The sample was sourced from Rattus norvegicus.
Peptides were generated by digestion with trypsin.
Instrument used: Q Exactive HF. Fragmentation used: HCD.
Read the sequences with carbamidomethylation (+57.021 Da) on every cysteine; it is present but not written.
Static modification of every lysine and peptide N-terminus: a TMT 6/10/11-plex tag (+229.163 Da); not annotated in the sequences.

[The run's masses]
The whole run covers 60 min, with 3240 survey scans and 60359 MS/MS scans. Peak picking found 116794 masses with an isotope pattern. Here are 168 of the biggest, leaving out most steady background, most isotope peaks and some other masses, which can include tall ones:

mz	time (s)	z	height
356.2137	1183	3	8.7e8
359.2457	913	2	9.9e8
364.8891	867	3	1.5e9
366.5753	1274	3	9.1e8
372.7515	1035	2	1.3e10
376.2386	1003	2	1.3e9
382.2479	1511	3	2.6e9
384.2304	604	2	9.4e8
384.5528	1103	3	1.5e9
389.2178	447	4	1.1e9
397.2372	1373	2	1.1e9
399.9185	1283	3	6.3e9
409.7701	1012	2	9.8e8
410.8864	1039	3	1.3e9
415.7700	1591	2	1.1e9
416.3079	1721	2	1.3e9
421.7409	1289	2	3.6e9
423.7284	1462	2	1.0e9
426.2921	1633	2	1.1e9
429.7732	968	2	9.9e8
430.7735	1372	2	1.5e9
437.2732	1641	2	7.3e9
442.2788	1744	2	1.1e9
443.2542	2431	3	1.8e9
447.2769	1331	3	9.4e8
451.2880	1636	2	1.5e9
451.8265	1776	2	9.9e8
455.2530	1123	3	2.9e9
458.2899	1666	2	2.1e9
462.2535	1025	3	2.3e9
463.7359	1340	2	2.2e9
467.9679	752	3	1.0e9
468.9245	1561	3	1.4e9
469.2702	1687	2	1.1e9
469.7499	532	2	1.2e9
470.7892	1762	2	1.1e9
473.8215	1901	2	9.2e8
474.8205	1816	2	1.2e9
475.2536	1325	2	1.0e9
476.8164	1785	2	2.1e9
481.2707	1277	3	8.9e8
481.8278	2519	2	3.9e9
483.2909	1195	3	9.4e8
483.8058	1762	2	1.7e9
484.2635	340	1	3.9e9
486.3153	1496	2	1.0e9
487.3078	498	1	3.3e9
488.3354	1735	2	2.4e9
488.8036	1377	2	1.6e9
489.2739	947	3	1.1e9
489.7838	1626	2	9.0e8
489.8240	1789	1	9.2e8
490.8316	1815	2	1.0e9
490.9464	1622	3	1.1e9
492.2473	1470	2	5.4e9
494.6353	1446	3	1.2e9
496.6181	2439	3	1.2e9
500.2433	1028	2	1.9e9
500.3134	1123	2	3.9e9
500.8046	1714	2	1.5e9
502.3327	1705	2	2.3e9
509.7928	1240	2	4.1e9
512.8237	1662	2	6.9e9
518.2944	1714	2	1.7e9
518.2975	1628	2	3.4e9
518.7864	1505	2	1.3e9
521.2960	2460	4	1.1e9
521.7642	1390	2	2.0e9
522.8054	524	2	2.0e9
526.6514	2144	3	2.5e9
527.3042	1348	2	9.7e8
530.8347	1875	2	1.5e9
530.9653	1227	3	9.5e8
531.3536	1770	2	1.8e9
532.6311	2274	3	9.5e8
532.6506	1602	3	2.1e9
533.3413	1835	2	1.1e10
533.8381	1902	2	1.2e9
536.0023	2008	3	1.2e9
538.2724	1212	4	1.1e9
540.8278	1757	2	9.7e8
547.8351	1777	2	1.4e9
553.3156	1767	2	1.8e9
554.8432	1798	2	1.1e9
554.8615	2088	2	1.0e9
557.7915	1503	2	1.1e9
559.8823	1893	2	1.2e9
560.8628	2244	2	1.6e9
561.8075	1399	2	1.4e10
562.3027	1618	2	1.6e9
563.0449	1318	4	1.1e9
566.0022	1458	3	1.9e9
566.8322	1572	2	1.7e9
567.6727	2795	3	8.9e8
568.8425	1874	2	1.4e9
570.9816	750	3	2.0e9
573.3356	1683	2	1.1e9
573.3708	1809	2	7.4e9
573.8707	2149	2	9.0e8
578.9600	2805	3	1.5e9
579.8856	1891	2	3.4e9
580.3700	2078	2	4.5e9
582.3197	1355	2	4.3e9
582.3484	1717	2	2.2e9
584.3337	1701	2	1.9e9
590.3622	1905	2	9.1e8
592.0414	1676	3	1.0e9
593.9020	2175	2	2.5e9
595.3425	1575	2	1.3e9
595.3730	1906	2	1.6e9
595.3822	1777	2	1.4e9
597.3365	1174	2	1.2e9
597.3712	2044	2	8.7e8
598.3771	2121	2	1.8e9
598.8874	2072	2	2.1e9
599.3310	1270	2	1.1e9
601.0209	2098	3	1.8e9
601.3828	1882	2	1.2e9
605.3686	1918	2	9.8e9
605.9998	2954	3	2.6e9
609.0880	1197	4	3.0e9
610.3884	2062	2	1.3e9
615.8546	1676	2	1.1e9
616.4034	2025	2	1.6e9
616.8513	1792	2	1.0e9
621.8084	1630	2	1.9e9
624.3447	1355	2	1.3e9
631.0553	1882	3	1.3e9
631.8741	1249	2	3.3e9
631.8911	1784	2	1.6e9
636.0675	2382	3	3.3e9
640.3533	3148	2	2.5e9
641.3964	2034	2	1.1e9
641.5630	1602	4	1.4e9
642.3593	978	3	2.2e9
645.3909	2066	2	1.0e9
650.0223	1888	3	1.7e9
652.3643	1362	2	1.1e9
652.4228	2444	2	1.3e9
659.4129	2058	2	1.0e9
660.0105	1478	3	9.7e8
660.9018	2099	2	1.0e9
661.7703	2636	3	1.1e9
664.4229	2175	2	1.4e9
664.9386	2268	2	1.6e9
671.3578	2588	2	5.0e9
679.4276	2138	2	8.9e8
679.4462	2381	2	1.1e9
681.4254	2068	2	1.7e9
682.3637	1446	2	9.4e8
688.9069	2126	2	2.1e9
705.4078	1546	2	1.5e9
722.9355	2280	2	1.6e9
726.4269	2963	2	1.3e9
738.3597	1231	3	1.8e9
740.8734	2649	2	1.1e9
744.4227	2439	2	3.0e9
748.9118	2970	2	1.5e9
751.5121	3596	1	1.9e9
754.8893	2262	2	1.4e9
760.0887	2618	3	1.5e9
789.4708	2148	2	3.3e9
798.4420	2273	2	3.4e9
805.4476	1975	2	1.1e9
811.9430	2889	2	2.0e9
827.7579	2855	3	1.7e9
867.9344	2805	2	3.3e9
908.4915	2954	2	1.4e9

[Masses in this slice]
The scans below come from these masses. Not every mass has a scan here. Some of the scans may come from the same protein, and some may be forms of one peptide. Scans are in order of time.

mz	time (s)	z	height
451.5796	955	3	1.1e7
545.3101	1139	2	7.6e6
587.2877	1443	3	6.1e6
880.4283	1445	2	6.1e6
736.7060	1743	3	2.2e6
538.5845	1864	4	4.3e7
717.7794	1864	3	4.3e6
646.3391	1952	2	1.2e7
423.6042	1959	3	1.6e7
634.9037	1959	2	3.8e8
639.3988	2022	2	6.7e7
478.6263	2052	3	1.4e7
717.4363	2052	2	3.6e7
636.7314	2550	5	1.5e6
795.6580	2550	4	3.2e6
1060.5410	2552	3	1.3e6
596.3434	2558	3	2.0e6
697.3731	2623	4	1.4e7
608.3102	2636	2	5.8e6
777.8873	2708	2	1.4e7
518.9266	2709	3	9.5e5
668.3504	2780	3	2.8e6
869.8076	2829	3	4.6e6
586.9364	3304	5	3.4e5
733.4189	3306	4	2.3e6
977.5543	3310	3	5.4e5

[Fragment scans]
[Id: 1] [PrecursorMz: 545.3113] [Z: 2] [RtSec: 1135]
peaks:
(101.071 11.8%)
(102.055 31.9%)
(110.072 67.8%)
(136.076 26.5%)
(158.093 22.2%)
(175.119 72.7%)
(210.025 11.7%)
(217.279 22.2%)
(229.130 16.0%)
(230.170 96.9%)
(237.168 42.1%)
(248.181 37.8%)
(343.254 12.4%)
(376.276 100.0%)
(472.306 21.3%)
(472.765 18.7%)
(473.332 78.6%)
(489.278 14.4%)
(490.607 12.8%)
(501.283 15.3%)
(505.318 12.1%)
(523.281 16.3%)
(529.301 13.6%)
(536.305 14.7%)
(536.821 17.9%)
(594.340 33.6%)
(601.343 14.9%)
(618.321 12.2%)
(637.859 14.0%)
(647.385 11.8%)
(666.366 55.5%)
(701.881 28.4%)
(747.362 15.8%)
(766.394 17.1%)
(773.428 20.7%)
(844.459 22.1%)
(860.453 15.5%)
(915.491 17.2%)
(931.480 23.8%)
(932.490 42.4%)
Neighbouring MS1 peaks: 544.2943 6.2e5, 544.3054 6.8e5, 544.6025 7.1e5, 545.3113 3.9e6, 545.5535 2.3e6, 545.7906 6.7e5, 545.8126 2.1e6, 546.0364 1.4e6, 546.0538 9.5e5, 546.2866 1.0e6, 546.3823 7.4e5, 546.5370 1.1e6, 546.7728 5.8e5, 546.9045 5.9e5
Identified fragments: 175.119 -> y1, 489.278 -> y5, 618.321 -> y6, 747.362 -> y7, 343.254 -> b1, 601.343 -> b3, 773.428 -> b5, 844.459 -> b6, 915.491 -> b7, 158.093 -> y1-NH3, 229.130 -> y2-NH3, 536.305 -> p-H2O^2+, 102.055 -> imm(E), 230.170 -> intact tag
Proposed peptide: LEEATAAR, 99%
From: Macoilin (Maco1, Q4V7D3)

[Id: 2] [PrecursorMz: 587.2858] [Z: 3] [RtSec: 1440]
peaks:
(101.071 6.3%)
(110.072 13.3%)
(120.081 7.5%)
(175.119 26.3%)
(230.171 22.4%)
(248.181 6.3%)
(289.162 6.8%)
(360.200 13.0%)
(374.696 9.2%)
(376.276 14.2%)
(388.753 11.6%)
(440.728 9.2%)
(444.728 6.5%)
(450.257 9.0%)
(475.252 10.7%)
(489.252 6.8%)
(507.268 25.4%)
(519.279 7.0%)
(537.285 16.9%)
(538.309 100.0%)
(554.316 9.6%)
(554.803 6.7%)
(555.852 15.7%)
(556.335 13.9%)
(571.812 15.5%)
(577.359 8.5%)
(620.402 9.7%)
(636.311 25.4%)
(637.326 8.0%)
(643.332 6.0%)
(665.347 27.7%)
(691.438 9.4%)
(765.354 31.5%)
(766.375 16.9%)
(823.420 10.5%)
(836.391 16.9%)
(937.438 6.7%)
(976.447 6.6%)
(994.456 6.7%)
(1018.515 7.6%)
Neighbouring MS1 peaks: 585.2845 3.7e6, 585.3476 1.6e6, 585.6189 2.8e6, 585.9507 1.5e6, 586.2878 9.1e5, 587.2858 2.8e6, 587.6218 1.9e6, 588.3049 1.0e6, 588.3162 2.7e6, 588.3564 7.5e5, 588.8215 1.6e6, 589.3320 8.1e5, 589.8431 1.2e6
Identified fragments: 175.119 -> y1, 289.162 -> y2, 360.200 -> y3, 507.268 -> y4, 636.311 -> y5, 765.354 -> y6, 836.391 -> y7, 937.438 -> y8, 994.456 -> y9, 450.257 -> b2, 537.285 -> b3, 665.347 -> b4, 823.420 -> b6, 976.447 -> y9-H2O, 519.279 -> b3-H2O, 101.071 -> imm(Q), 120.081 -> imm(F), 230.171 -> intact tag
Proposed peptide: YGSQTGTAEEFANR, 99%
From: NADPH--cytochrome P450 reductase (Por, P00388)

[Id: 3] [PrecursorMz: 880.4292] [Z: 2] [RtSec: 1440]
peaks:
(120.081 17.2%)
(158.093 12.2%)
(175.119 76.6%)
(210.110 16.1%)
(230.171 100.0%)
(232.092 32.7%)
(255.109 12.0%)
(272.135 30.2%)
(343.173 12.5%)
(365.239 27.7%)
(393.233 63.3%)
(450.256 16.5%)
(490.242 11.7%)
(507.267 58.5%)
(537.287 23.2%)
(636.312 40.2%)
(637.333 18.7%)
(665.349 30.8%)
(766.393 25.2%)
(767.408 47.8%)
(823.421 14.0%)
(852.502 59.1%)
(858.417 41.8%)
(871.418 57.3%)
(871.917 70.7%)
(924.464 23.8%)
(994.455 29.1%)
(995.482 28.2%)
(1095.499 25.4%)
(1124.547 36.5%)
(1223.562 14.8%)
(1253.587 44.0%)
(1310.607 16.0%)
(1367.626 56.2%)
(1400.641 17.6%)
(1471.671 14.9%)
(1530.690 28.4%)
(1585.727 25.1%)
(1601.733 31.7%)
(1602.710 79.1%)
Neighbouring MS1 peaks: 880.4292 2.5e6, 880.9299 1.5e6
The same neutral mass as scan 2, in a different charge state and at about the same time. Recurring here: that scan's b2, b3, b4, b6, y1, y4, y5 and y9.
Identified fragments: 175.119 -> y1, 507.267 -> y4, 636.312 -> y5, 994.455 -> y9, 1095.499 -> y10, 1223.562 -> y11, 1310.607 -> y12, 1367.626 -> y13, 393.233 -> b1, 450.256 -> b2, 537.287 -> b3, 665.349 -> b4, 766.393 -> b5, 823.421 -> b6, 924.464 -> b7, 995.482 -> b8, 1124.547 -> b9, 1253.587 -> b10, 1400.641 -> b11, 1471.671 -> b12, 1585.727 -> b13, 158.093 -> y1-NH3, 272.135 -> y2-NH3, 343.173 -> y3-NH3, 490.242 -> y4-NH3, 365.239 -> a1, 871.418 -> p-H2O^2+, 871.917 -> p-NH3^2+, 120.081 -> imm(F), 230.171 -> intact tag
Proposed peptide: YGSQTGTAEEFANR, 99%
From: NADPH--cytochrome P450 reductase (Por, P00388)

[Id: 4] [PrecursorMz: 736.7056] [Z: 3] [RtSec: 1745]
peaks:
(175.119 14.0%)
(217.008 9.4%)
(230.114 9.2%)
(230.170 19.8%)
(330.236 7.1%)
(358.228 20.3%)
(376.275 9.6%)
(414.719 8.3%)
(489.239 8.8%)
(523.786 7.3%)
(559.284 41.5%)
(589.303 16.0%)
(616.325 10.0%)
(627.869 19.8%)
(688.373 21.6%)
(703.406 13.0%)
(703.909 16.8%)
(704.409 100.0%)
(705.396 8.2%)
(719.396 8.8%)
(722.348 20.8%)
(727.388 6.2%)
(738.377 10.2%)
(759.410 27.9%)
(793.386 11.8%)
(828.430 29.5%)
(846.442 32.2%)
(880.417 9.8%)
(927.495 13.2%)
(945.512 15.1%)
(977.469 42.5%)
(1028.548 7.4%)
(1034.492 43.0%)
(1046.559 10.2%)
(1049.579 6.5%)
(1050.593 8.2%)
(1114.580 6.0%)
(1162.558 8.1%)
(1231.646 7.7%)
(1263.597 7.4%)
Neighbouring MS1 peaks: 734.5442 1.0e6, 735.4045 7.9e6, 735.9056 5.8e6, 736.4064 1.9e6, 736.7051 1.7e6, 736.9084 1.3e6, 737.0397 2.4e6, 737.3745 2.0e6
Identified fragments: 175.119 -> y1, 559.284 -> y5, 722.348 -> y6, 793.386 -> y7, 880.417 -> y8, 977.469 -> y9, 489.239 -> y9^2+, 1034.492 -> y10, 1162.558 -> y11, 1263.597 -> y12, 589.303 -> b3, 688.373 -> b4, 759.410 -> b5, 846.442 -> b6, 945.512 -> b7, 1046.559 -> b8, 1231.646 -> b10, 828.430 -> b6-H2O, 927.495 -> b7-H2O, 1028.548 -> b8-H2O, 230.114 -> int TQ, 230.170 -> intact tag
Proposed peptide: TEEVASVTQGPSAYPASER, 99%
From: Protein 4.1 (Epb41, A6ISR5)

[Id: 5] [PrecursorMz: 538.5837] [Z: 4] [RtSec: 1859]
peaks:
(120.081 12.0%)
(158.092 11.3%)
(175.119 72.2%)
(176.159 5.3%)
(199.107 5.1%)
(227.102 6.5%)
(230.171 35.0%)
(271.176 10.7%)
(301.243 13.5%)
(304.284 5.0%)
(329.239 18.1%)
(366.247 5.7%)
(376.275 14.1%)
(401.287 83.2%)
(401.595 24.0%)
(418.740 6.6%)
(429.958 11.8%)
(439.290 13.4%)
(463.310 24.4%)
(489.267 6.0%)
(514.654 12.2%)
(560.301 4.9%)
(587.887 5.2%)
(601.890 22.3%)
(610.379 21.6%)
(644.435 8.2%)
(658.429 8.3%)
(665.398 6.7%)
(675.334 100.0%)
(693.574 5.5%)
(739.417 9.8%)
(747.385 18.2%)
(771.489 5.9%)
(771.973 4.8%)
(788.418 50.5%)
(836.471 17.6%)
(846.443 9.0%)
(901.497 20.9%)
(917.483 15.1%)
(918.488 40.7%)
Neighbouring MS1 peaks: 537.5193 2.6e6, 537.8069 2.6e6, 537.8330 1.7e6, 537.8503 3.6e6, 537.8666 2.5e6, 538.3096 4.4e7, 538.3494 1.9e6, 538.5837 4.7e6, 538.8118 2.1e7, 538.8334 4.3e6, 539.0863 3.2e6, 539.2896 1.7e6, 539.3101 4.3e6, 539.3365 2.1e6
Identified fragments: 376.275 -> y1, 463.310 -> y2, 610.379 -> y3, 739.417 -> y4, 836.471 -> y5, 418.740 -> y5^2+, 601.890 -> b4^2+, 401.595 -> b4^3+, 658.429 -> b5^2+, 439.290 -> b5^3+, 771.489 -> b7^2+, 514.654 -> b7^3+, 120.081 -> imm(F), 230.171 -> intact tag
Proposed peptide: KKEEIPEFSK, 90%
From: NADPH--cytochrome P450 reductase (Por, P00388)

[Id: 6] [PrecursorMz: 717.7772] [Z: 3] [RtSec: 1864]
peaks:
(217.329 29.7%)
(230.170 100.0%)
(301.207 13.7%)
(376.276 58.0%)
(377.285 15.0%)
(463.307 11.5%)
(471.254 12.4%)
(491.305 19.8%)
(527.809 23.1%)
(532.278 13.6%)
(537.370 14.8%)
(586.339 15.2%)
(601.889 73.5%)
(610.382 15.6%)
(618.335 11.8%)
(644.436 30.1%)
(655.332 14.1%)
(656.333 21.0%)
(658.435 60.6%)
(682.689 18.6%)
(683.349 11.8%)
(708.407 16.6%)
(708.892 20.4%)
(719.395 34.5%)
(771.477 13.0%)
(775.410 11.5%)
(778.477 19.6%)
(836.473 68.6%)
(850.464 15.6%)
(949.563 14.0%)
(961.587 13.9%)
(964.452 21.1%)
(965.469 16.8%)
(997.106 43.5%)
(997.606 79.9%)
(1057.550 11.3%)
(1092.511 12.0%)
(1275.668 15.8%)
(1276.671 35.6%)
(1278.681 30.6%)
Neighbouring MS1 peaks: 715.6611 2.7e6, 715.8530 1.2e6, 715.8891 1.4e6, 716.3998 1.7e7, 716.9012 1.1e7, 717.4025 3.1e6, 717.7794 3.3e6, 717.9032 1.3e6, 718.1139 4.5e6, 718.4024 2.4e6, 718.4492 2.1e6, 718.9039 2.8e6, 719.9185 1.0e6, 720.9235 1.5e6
Same neutral mass as scan 5, at another charge and at about the same time. The peaks in common include that scan's b4^2+, b5^2+, b7^2+, y1, y2, y3 and y5.
Identified fragments: 376.276 -> y1, 463.307 -> y2, 610.382 -> y3, 836.473 -> y5, 949.563 -> y6, 537.370 -> b3^2+, 601.889 -> b4^2+, 658.435 -> b5^2+, 771.477 -> b7^2+, 230.170 -> intact tag
Proposed peptide: KKEEIPEFSK, 99%
From: NADPH--cytochrome P450 reductase (Por, P00388)

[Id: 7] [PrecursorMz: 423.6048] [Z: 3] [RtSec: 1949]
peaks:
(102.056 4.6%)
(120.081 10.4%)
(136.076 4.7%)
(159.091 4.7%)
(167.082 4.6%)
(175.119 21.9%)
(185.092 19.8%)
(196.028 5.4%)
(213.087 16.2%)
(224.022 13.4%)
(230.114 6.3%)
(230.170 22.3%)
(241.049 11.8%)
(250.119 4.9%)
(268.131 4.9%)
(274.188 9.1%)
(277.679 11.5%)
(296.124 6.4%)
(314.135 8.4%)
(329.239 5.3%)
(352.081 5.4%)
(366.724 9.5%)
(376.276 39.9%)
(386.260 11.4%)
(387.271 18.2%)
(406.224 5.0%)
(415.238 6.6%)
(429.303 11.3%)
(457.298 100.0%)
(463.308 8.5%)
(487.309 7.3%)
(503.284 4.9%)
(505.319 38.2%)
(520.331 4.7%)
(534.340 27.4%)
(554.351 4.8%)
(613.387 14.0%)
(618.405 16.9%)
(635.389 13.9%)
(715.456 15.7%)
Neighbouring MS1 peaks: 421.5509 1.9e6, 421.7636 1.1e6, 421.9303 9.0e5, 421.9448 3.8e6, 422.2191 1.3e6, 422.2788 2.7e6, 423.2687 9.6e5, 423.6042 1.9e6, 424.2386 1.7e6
Identified fragments: 376.276 -> y1, 505.319 -> y2, 618.405 -> y3, 715.456 -> y4, 329.239 -> b1, 386.260 -> b2, 457.298 -> b3, 554.351 -> b4, 487.309 -> y2-H2O, 429.303 -> a3, 102.056 -> imm(E), 230.170 -> intact tag
Proposed peptide: VGAPPLEK, 99%
From: Trifunctional enzyme subunit beta, mitochondrial (Hadhb, Q60587)

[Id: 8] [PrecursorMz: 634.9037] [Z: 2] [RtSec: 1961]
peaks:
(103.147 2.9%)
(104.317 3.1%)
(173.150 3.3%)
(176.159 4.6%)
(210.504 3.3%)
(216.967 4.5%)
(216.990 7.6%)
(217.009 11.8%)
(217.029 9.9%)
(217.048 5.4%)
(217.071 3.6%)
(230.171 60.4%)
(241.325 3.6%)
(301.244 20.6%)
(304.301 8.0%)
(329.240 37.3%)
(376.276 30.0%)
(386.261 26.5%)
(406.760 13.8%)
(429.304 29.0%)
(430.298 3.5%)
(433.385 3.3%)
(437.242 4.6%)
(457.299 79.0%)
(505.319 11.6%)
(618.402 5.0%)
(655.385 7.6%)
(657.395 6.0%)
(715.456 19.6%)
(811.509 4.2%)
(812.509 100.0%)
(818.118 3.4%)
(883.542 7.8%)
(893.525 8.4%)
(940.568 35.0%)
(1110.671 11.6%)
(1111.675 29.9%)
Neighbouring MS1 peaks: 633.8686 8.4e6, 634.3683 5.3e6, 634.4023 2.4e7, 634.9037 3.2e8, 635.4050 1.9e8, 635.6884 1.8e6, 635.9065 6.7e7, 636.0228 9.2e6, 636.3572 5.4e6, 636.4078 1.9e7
Same neutral mass as scan 7, at another charge and at about the same time. Shared peaks include that scan's b1, b2, b3, y1, y2, y3 and y4.
Identified fragments: 376.276 -> y1, 505.319 -> y2, 618.402 -> y3, 715.456 -> y4, 812.509 -> y5, 406.760 -> y5^2+, 883.542 -> y6, 940.568 -> y7, 329.240 -> b1, 386.261 -> b2, 457.299 -> b3, 893.525 -> b7, 301.244 -> a1, 429.304 -> a3, 437.242 -> int PPLE, 230.171 -> intact tag
Proposed peptide: VGAPPLEK, 99%
From: Trifunctional enzyme subunit beta, mitochondrial (Hadhb, Q60587)

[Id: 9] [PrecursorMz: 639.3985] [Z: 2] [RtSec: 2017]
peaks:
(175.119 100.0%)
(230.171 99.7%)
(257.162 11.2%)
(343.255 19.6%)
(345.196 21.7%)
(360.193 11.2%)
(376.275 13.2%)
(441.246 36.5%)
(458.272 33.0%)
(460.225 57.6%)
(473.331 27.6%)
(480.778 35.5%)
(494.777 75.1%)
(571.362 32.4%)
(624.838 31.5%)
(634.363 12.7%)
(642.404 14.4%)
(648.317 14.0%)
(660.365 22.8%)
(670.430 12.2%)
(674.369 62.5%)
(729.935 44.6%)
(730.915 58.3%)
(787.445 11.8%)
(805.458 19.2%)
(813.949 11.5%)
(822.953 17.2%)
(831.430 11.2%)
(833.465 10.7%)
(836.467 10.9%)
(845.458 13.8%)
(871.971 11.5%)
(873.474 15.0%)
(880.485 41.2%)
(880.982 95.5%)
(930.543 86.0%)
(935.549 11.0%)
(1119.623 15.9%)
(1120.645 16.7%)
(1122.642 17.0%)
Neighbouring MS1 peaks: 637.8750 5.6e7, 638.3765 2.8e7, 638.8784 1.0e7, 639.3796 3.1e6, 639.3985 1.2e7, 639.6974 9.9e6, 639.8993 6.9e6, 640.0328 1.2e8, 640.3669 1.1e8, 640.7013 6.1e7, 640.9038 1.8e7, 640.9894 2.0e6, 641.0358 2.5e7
Identified fragments: 376.275 -> y1, 473.331 -> y2, 836.467 -> y5, 935.549 -> y6, 343.255 -> b1, 571.362 -> b3, 642.404 -> b4, 805.458 -> b5, 787.445 -> b5-H2O, 230.171 -> intact tag
Proposed peptide: IVEAYPK, 75%
From: Trifunctional enzyme subunit beta, mitochondrial (Hadhb, Q60587), if the peptide is right

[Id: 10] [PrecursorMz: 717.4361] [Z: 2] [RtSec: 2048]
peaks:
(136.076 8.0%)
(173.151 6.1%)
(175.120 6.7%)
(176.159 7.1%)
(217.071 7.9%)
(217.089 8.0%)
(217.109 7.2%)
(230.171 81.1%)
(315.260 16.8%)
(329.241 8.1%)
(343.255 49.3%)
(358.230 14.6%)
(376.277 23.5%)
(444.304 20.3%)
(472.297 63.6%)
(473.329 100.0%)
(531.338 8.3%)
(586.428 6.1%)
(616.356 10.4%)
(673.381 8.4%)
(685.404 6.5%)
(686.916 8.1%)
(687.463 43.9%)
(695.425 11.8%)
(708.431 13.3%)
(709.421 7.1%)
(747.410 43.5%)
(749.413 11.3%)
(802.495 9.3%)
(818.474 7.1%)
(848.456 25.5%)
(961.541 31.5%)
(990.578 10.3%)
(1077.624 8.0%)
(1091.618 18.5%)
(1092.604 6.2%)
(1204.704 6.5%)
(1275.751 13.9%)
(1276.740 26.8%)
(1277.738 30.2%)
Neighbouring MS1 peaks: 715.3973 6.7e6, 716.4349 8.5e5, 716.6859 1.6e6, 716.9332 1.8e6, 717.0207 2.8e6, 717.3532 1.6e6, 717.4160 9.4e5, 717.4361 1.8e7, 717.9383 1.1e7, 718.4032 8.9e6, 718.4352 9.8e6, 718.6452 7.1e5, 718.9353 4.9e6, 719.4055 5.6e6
Identified fragments: 376.277 -> y1, 473.329 -> y2, 687.463 -> y4, 802.495 -> y5, 990.578 -> y7, 1091.618 -> y8, 343.255 -> b1, 444.304 -> b2, 531.338 -> b3, 747.410 -> b5, 848.456 -> b6, 961.541 -> b7, 315.260 -> a1, 708.431 -> p-H2O^2+, 230.171 -> intact tag
Proposed peptide: LTSTDTLPK, 99%
From: Protein 4.1 (Epb41, A6ISR5)

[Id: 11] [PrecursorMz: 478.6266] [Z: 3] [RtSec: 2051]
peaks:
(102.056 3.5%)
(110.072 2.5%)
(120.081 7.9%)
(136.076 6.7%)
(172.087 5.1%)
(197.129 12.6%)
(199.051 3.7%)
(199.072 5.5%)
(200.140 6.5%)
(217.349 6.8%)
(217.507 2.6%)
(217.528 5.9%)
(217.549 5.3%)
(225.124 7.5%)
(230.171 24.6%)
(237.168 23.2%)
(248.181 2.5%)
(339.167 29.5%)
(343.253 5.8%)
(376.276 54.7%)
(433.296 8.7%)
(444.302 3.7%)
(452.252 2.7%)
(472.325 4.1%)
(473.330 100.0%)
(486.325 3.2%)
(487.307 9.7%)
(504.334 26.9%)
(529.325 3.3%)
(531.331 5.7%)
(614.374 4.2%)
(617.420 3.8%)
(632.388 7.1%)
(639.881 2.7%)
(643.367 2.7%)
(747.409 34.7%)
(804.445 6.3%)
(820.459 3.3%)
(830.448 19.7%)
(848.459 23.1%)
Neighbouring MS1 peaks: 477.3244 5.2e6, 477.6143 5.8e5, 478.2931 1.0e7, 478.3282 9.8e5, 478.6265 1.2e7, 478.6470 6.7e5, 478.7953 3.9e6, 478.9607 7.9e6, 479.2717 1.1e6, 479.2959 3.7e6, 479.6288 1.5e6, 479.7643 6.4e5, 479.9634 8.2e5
Same neutral mass as scan 10, at another charge and at about the same time. The peaks in common include that scan's b1, b2, b3, b5, b6, y1 and y2.
Identified fragments: 376.276 -> y1, 473.330 -> y2, 237.168 -> y2^2+, 343.253 -> b1, 444.302 -> b2, 531.331 -> b3, 632.388 -> b4, 747.409 -> b5, 848.459 -> b6, 614.374 -> b4-H2O, 830.448 -> b6-H2O, 820.459 -> a6, 230.171 -> intact tag
Proposed peptide: LTSTDTLPK, 99%
From: Protein 4.1 (Epb41, A6ISR5)

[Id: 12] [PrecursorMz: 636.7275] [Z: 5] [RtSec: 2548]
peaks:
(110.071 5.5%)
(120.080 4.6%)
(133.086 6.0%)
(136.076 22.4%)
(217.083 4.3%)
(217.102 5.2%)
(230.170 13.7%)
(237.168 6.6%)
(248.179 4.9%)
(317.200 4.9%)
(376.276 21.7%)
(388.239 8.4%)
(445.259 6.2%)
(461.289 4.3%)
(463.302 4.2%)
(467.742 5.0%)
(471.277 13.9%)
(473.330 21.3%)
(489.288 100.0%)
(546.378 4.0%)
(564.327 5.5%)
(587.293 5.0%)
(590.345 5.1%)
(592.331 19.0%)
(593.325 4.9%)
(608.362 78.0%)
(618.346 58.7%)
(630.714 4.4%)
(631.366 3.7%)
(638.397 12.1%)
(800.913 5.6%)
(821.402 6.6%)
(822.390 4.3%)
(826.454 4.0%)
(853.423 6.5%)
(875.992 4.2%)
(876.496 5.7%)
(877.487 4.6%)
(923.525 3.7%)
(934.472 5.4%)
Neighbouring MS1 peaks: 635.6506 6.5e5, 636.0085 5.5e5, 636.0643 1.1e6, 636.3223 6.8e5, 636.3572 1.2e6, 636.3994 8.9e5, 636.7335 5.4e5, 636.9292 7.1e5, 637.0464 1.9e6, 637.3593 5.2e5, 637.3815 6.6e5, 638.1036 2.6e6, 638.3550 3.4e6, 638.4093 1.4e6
Identified fragments: 376.276 -> y1, 473.330 -> y2, 237.168 -> y2^2+, 587.293 -> b4, 821.402 -> b6, 934.472 -> b7, 317.200 -> a1, 110.071 -> imm(H), 136.076 -> imm(Y), 230.170 -> intact tag
Proposed peptide: DGGQYALVAACAAGGQGHAM(+15.99)IVEAYPK, 60%
From: Trifunctional enzyme subunit beta, mitochondrial (Hadhb, Q60587), if the peptide is right

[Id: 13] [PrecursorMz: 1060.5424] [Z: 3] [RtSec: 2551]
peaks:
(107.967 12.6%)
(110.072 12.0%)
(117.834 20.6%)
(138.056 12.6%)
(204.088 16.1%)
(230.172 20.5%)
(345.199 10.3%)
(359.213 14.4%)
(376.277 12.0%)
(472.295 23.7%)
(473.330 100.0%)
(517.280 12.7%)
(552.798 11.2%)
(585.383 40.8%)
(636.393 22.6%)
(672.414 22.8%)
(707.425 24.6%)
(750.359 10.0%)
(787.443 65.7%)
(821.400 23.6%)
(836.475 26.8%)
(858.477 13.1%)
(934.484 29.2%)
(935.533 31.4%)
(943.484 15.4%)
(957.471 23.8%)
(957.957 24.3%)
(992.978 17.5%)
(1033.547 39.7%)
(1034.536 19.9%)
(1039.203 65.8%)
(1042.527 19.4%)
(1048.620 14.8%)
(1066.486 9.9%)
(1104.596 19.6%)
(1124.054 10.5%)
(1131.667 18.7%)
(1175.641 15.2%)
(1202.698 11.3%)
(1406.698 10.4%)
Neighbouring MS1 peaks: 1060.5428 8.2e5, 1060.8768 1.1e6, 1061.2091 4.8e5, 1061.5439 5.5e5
Identified fragments: 376.277 -> y1, 473.330 -> y2, 636.393 -> y3, 707.425 -> y4, 836.475 -> y5, 935.533 -> y6, 1048.620 -> y7, 345.199 -> b1, 750.359 -> b5, 821.400 -> b6, 934.484 -> b7, 1033.547 -> b8, 1104.596 -> b9, 1175.641 -> b10, 1406.698 -> b12, 957.471 -> b18^2+, 992.978 -> b19^2+, 1066.486 -> b20^2+, 1131.667 -> y8-CH4SO, 1202.698 -> y9-CH4SO, 1039.203 -> p-CH4SO^3+, 110.072 -> imm(H), 230.172 -> intact tag
Proposed peptide: DGGQYALVAACAAGGQGHAM(+15.99)IVEAYPK, 99%
From: Trifunctional enzyme subunit beta, mitochondrial (Hadhb, Q60587)

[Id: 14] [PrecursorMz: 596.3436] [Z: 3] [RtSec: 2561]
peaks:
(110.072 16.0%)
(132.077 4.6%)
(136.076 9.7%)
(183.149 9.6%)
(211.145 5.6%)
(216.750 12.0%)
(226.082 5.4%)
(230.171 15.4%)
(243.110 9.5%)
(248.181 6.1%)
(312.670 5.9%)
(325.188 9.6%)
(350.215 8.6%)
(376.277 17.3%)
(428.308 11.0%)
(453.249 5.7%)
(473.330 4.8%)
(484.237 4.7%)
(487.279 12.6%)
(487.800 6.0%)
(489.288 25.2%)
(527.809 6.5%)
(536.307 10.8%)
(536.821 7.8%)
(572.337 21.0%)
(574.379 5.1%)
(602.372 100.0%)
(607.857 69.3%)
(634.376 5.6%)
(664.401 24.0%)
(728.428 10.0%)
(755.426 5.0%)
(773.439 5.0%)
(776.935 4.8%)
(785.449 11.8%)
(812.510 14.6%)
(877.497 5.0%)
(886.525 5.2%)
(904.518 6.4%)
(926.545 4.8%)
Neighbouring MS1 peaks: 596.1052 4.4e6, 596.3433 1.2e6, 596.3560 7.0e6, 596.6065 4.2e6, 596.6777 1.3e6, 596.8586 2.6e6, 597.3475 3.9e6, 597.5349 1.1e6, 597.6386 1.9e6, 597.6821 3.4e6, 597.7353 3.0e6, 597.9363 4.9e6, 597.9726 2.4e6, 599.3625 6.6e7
Identified fragments: 376.277 -> y1, 634.376 -> y4, 877.497 -> b6, 136.076 -> imm(Y), 230.171 -> intact tag
Proposed peptide: VGQYSLYIGNSK, 55%
From: Serum amyloid P-component (Apcs, P23680), if the peptide is right

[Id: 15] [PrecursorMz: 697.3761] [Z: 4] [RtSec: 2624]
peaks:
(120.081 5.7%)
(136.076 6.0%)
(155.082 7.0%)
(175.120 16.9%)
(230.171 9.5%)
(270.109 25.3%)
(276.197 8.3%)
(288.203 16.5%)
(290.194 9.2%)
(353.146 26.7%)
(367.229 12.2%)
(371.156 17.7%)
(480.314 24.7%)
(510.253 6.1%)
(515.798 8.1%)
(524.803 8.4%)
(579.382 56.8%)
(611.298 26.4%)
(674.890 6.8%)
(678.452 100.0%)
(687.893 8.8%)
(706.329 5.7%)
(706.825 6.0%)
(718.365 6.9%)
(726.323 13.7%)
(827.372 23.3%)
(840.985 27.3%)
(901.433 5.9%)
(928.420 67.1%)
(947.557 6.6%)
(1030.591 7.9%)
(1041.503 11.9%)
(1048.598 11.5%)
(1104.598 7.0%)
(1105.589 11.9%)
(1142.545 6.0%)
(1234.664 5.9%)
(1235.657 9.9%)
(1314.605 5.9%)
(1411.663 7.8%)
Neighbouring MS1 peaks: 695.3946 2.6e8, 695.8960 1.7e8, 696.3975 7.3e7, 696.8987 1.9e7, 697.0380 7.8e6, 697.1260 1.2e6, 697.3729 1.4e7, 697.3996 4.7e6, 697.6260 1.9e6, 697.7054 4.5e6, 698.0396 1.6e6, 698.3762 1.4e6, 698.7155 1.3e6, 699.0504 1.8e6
Identified fragments: 175.120 -> y1, 840.985 -> y13^2+, 718.365 -> b4, 230.171 -> intact tag
Proposed peptide: DLMENCIPNNQLSKPDALVR picked at isotope +1, 55% or HDLLQKTLGESQRTDCSLAR, 10%
The evidence is split between these peptides.
From: Macoilin (Maco1, Q4V7D3), if the peptide is right

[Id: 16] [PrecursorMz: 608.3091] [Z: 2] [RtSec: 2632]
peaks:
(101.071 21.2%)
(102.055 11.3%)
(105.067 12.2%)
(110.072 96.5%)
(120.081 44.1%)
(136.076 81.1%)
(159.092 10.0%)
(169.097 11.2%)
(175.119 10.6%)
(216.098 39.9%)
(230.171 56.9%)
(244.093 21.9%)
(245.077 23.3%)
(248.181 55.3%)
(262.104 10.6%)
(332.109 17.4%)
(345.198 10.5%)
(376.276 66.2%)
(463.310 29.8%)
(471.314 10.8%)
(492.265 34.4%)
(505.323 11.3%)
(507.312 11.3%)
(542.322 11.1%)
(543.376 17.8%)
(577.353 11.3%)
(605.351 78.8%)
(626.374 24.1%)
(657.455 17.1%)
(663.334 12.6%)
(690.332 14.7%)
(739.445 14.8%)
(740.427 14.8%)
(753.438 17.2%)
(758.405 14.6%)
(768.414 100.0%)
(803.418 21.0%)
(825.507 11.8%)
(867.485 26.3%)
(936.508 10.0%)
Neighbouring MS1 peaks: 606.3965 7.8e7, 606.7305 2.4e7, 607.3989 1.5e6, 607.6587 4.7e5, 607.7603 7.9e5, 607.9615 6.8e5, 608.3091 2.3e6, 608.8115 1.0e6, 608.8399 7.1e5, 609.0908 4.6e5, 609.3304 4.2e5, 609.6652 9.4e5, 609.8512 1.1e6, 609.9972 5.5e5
Identified fragments: 262.104 -> y2, 345.198 -> b1, 492.265 -> b2, 605.351 -> b3, 768.414 -> b4, 867.485 -> b5, 244.093 -> y2-H2O, 245.077 -> y2-NH3, 332.109 -> y3-NH3, 936.508 -> b6-H2O, 577.353 -> a3, 216.098 -> int SQ, 101.071 -> imm(Q), 120.081 -> imm(F), 136.076 -> imm(Y), 230.171 -> intact tag
Proposed peptide: DFIYVSQD, 99%
From: Trifunctional enzyme subunit beta, mitochondrial (Hadhb, Q60587)

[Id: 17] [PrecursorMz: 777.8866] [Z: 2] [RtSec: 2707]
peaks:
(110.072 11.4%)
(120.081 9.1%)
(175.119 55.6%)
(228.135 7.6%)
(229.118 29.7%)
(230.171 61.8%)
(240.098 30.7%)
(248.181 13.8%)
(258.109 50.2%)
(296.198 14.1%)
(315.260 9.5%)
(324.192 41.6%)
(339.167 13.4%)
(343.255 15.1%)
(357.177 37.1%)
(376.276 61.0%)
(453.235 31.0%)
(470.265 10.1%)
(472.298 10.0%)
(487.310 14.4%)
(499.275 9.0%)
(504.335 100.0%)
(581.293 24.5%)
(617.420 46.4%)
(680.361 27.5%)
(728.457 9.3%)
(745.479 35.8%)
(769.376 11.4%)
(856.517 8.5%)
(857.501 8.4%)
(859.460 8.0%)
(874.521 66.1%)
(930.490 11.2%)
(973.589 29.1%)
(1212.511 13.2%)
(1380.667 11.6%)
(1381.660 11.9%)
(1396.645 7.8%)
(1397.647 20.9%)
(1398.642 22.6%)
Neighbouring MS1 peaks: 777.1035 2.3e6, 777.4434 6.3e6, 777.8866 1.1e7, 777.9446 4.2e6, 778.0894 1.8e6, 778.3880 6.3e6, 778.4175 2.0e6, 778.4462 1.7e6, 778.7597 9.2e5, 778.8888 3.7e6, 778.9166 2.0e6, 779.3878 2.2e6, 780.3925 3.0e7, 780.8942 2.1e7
Identified fragments: 175.119 -> y1, 1212.511 -> y10, 343.255 -> b1, 472.298 -> b2, 859.460 -> b5, 930.490 -> b6, 1380.667 -> b10, 315.260 -> a1, 769.376 -> p-NH3^2+, 120.081 -> imm(F), 230.171 -> intact tag, 1381.660 -> b10 isotope
Proposed peptide: IENLCAMGFDR, 99%
From: Ubiquitin-conjugating enzyme E2 K (Ube2k, A0A8I6A356)

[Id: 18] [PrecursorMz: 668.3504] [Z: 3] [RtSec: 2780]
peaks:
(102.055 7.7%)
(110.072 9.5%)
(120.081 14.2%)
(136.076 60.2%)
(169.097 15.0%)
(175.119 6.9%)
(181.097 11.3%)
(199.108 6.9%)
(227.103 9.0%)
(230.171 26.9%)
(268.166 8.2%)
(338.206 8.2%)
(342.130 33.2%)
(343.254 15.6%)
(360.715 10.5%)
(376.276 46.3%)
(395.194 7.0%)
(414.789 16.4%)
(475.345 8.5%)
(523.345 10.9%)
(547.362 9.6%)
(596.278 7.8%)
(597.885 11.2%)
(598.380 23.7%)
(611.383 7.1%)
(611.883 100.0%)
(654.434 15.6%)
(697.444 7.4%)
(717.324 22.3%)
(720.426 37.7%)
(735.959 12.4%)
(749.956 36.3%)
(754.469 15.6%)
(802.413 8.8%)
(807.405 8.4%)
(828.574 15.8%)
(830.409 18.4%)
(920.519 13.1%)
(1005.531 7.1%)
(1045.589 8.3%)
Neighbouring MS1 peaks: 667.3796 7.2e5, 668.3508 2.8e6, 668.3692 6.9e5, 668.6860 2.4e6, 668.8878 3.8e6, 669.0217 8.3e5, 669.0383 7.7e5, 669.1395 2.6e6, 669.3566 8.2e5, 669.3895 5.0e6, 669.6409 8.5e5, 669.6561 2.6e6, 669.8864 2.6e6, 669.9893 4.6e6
Identified fragments: 175.119 -> y1, 807.405 -> y7, 1005.531 -> y9, 717.324 -> b5, 830.409 -> b6, 802.413 -> a6, 102.055 -> imm(E), 230.171 -> intact tag
Proposed peptide: GDEEGIPAVVIDM(+15.99)SGLR, 90%
From: Lymphocyte cytosolic protein 1 (Lcp1, A0A8I6G984)

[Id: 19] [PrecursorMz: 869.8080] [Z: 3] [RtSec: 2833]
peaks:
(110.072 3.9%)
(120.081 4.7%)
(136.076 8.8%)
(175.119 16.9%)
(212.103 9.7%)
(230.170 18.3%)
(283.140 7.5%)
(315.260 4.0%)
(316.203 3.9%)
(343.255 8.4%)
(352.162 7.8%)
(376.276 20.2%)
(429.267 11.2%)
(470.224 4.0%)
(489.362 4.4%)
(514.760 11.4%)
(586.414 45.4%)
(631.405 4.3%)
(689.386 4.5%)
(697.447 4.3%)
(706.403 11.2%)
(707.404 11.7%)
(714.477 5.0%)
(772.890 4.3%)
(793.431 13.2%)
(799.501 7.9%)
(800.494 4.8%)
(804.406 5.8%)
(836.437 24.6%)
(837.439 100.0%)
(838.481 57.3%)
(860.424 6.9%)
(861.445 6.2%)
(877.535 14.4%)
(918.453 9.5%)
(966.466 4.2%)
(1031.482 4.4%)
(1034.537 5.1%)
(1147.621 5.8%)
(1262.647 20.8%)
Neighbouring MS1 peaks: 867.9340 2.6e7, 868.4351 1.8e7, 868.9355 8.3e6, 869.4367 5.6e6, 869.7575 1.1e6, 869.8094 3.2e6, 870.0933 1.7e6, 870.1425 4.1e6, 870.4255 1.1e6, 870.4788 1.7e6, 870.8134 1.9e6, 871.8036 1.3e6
Identified fragments: 376.276 -> y1, 489.362 -> y2, 586.414 -> y3, 714.477 -> y4, 877.535 -> y5, 706.403 -> b4, 793.431 -> b5, 1034.537 -> b8, 1147.621 -> b9, 1262.647 -> b10, 697.447 -> y4-NH3, 283.140 -> int PNA, 470.224 -> int PSGLD, 120.081 -> imm(F), 136.076 -> imm(Y), 230.170 -> intact tag
Proposed peptide: FVETSPSGLDPNASVYQPLK, 99%
From: Macoilin (Maco1, Q4V7D3)

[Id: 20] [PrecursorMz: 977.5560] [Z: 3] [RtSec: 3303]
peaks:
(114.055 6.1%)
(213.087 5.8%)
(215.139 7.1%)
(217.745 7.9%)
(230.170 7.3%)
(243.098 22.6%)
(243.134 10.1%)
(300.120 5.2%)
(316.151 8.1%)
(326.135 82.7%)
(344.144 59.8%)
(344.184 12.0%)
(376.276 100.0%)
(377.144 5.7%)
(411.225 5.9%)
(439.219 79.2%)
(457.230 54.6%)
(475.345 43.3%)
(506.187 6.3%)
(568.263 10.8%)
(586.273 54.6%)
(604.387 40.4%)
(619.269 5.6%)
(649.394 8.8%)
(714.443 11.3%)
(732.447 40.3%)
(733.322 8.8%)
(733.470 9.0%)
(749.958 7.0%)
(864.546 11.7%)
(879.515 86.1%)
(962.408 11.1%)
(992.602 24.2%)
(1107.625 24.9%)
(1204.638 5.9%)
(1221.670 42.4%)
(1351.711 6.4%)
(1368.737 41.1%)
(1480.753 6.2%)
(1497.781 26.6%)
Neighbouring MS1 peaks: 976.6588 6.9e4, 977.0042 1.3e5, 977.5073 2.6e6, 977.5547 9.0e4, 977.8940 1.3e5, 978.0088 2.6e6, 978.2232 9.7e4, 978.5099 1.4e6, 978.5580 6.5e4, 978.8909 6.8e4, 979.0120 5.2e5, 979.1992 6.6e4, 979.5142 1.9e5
Identified fragments: 376.276 -> y1, 714.443 -> b9^2+, 749.958 -> b10^2+, 230.170 -> intact tag
Proposed peptide: KTPMGIILDALEQQEDSINK, 60%
From: PRA1 family protein 3 (Arl6ip5, Q9ES40), if the peptide is right

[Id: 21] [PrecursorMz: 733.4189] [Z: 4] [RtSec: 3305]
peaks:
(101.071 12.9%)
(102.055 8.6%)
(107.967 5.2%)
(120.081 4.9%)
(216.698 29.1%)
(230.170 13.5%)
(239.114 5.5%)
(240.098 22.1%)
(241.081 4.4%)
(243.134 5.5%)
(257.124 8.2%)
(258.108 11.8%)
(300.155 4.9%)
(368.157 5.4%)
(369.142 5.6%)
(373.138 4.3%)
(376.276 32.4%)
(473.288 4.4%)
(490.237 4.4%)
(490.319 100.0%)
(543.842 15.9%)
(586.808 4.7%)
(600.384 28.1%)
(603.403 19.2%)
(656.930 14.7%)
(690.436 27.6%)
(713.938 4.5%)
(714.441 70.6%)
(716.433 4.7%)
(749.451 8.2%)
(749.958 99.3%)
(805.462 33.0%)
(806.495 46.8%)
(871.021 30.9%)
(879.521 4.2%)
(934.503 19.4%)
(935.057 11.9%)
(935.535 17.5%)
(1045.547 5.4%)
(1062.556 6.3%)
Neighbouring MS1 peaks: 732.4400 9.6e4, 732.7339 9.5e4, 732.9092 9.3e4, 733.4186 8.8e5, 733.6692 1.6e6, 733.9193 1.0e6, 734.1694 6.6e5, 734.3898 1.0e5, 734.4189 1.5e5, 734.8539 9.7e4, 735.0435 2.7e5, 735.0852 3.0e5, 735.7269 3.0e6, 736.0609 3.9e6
Identified fragments: 376.276 -> y1, 490.319 -> y2, 603.403 -> y3, 690.436 -> y4, 805.462 -> y5, 934.503 -> y6, 1062.556 -> y7, 543.842 -> b6^2+, 600.384 -> b7^2+, 656.930 -> b8^2+, 714.441 -> b9^2+, 749.958 -> b10^2+, 806.495 -> b11^2+, 871.021 -> b12^2+, 935.057 -> b13^2+, 473.288 -> y2-NH3, 1045.547 -> y7-NH3, 586.808 -> y8-H2O^2+, 240.098 -> int EQ-H2O, 243.134 -> int LE, 257.124 -> int QQ, 258.108 -> int EQ, 300.155 -> int LDA, 373.138 -> int QED, 101.071 -> imm(Q), 102.055 -> imm(E), 230.170 -> intact tag
Proposed peptide: KTPMGIILDALEQQEDSINK, 99%
From: PRA1 family protein 3 (Arl6ip5, Q9ES40)

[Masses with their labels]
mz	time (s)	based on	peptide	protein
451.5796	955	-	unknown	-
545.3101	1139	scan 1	LEEATAAR	Maco1
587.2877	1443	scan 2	YGSQTGTAEEFANR	Por
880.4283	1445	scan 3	YGSQTGTAEEFANR	Por
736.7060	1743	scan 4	TEEVASVTQGPSAYPASER	Epb41
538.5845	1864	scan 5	KKEEIPEFSK	Por
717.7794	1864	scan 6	KKEEIPEFSK	Por
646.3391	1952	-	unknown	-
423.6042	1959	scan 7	VGAPPLEK	Hadhb
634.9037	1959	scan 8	VGAPPLEK	Hadhb
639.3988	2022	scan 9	IVEAYPK (uncertain)	Hadhb, if the peptide is right
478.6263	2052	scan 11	LTSTDTLPK	Epb41
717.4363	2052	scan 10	LTSTDTLPK	Epb41
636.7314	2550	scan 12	DGGQYALVAACAAGGQGHAM(+15.99)IVEAYPK (uncertain)	Hadhb, if the peptide is right
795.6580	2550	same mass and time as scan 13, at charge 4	DGGQYALVAACAAGGQGHAM(+15.99)IVEAYPK	Hadhb
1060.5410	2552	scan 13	DGGQYALVAACAAGGQGHAM(+15.99)IVEAYPK	Hadhb
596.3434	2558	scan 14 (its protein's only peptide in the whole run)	VGQYSLYIGNSK (uncertain)	Apcs, if the peptide is right (rests on one peptide)
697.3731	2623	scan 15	DLMENCIPNNQLSKPDALVR picked at isotope +1 (uncertain)	Maco1, if the peptide is right
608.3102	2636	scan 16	DFIYVSQD	Hadhb
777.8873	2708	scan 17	IENLCAMGFDR	Ube2k
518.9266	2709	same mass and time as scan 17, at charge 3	IENLCAMGFDR	Ube2k
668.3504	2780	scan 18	GDEEGIPAVVIDM(+15.99)SGLR	Lcp1
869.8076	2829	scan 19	FVETSPSGLDPNASVYQPLK	Maco1
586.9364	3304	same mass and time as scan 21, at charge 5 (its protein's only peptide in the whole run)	KTPMGIILDALEQQEDSINK	Arl6ip5 (rests on one peptide)
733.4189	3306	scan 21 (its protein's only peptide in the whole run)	KTPMGIILDALEQQEDSINK	Arl6ip5 (rests on one peptide)
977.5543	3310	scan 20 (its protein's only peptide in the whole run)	KTPMGIILDALEQQEDSINK (uncertain)	Arl6ip5, if the peptide is right (rests on one peptide)

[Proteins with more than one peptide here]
- Scans 1 and 19: 2 peptides of Macoilin (Maco1, Q4V7D3). These scans cover residues 483-490 and 644-663 of its 664 residues. Scan 15 may belong here too.
- Scans 2, 3, 5 and 6: 2 peptides of NADPH--cytochrome P450 reductase (Por, P00388). These scans cover residues 47-56 and 84-97 of its 678 residues.
- Scans 4, 10 and 11: 2 peptides of Protein 4.1 (Epb41, A6ISR5). These scans cover residues 508-516 and 746-764 of its 1028 residues.
- Scans 7, 8, 13 and 16: 3 peptides of Trifunctional enzyme subunit beta, mitochondrial (Hadhb, Q60587). These scans cover residues 340-347, 410-417 and 449-475 of its 475 residues. Scans 9 and 12 may belong here too.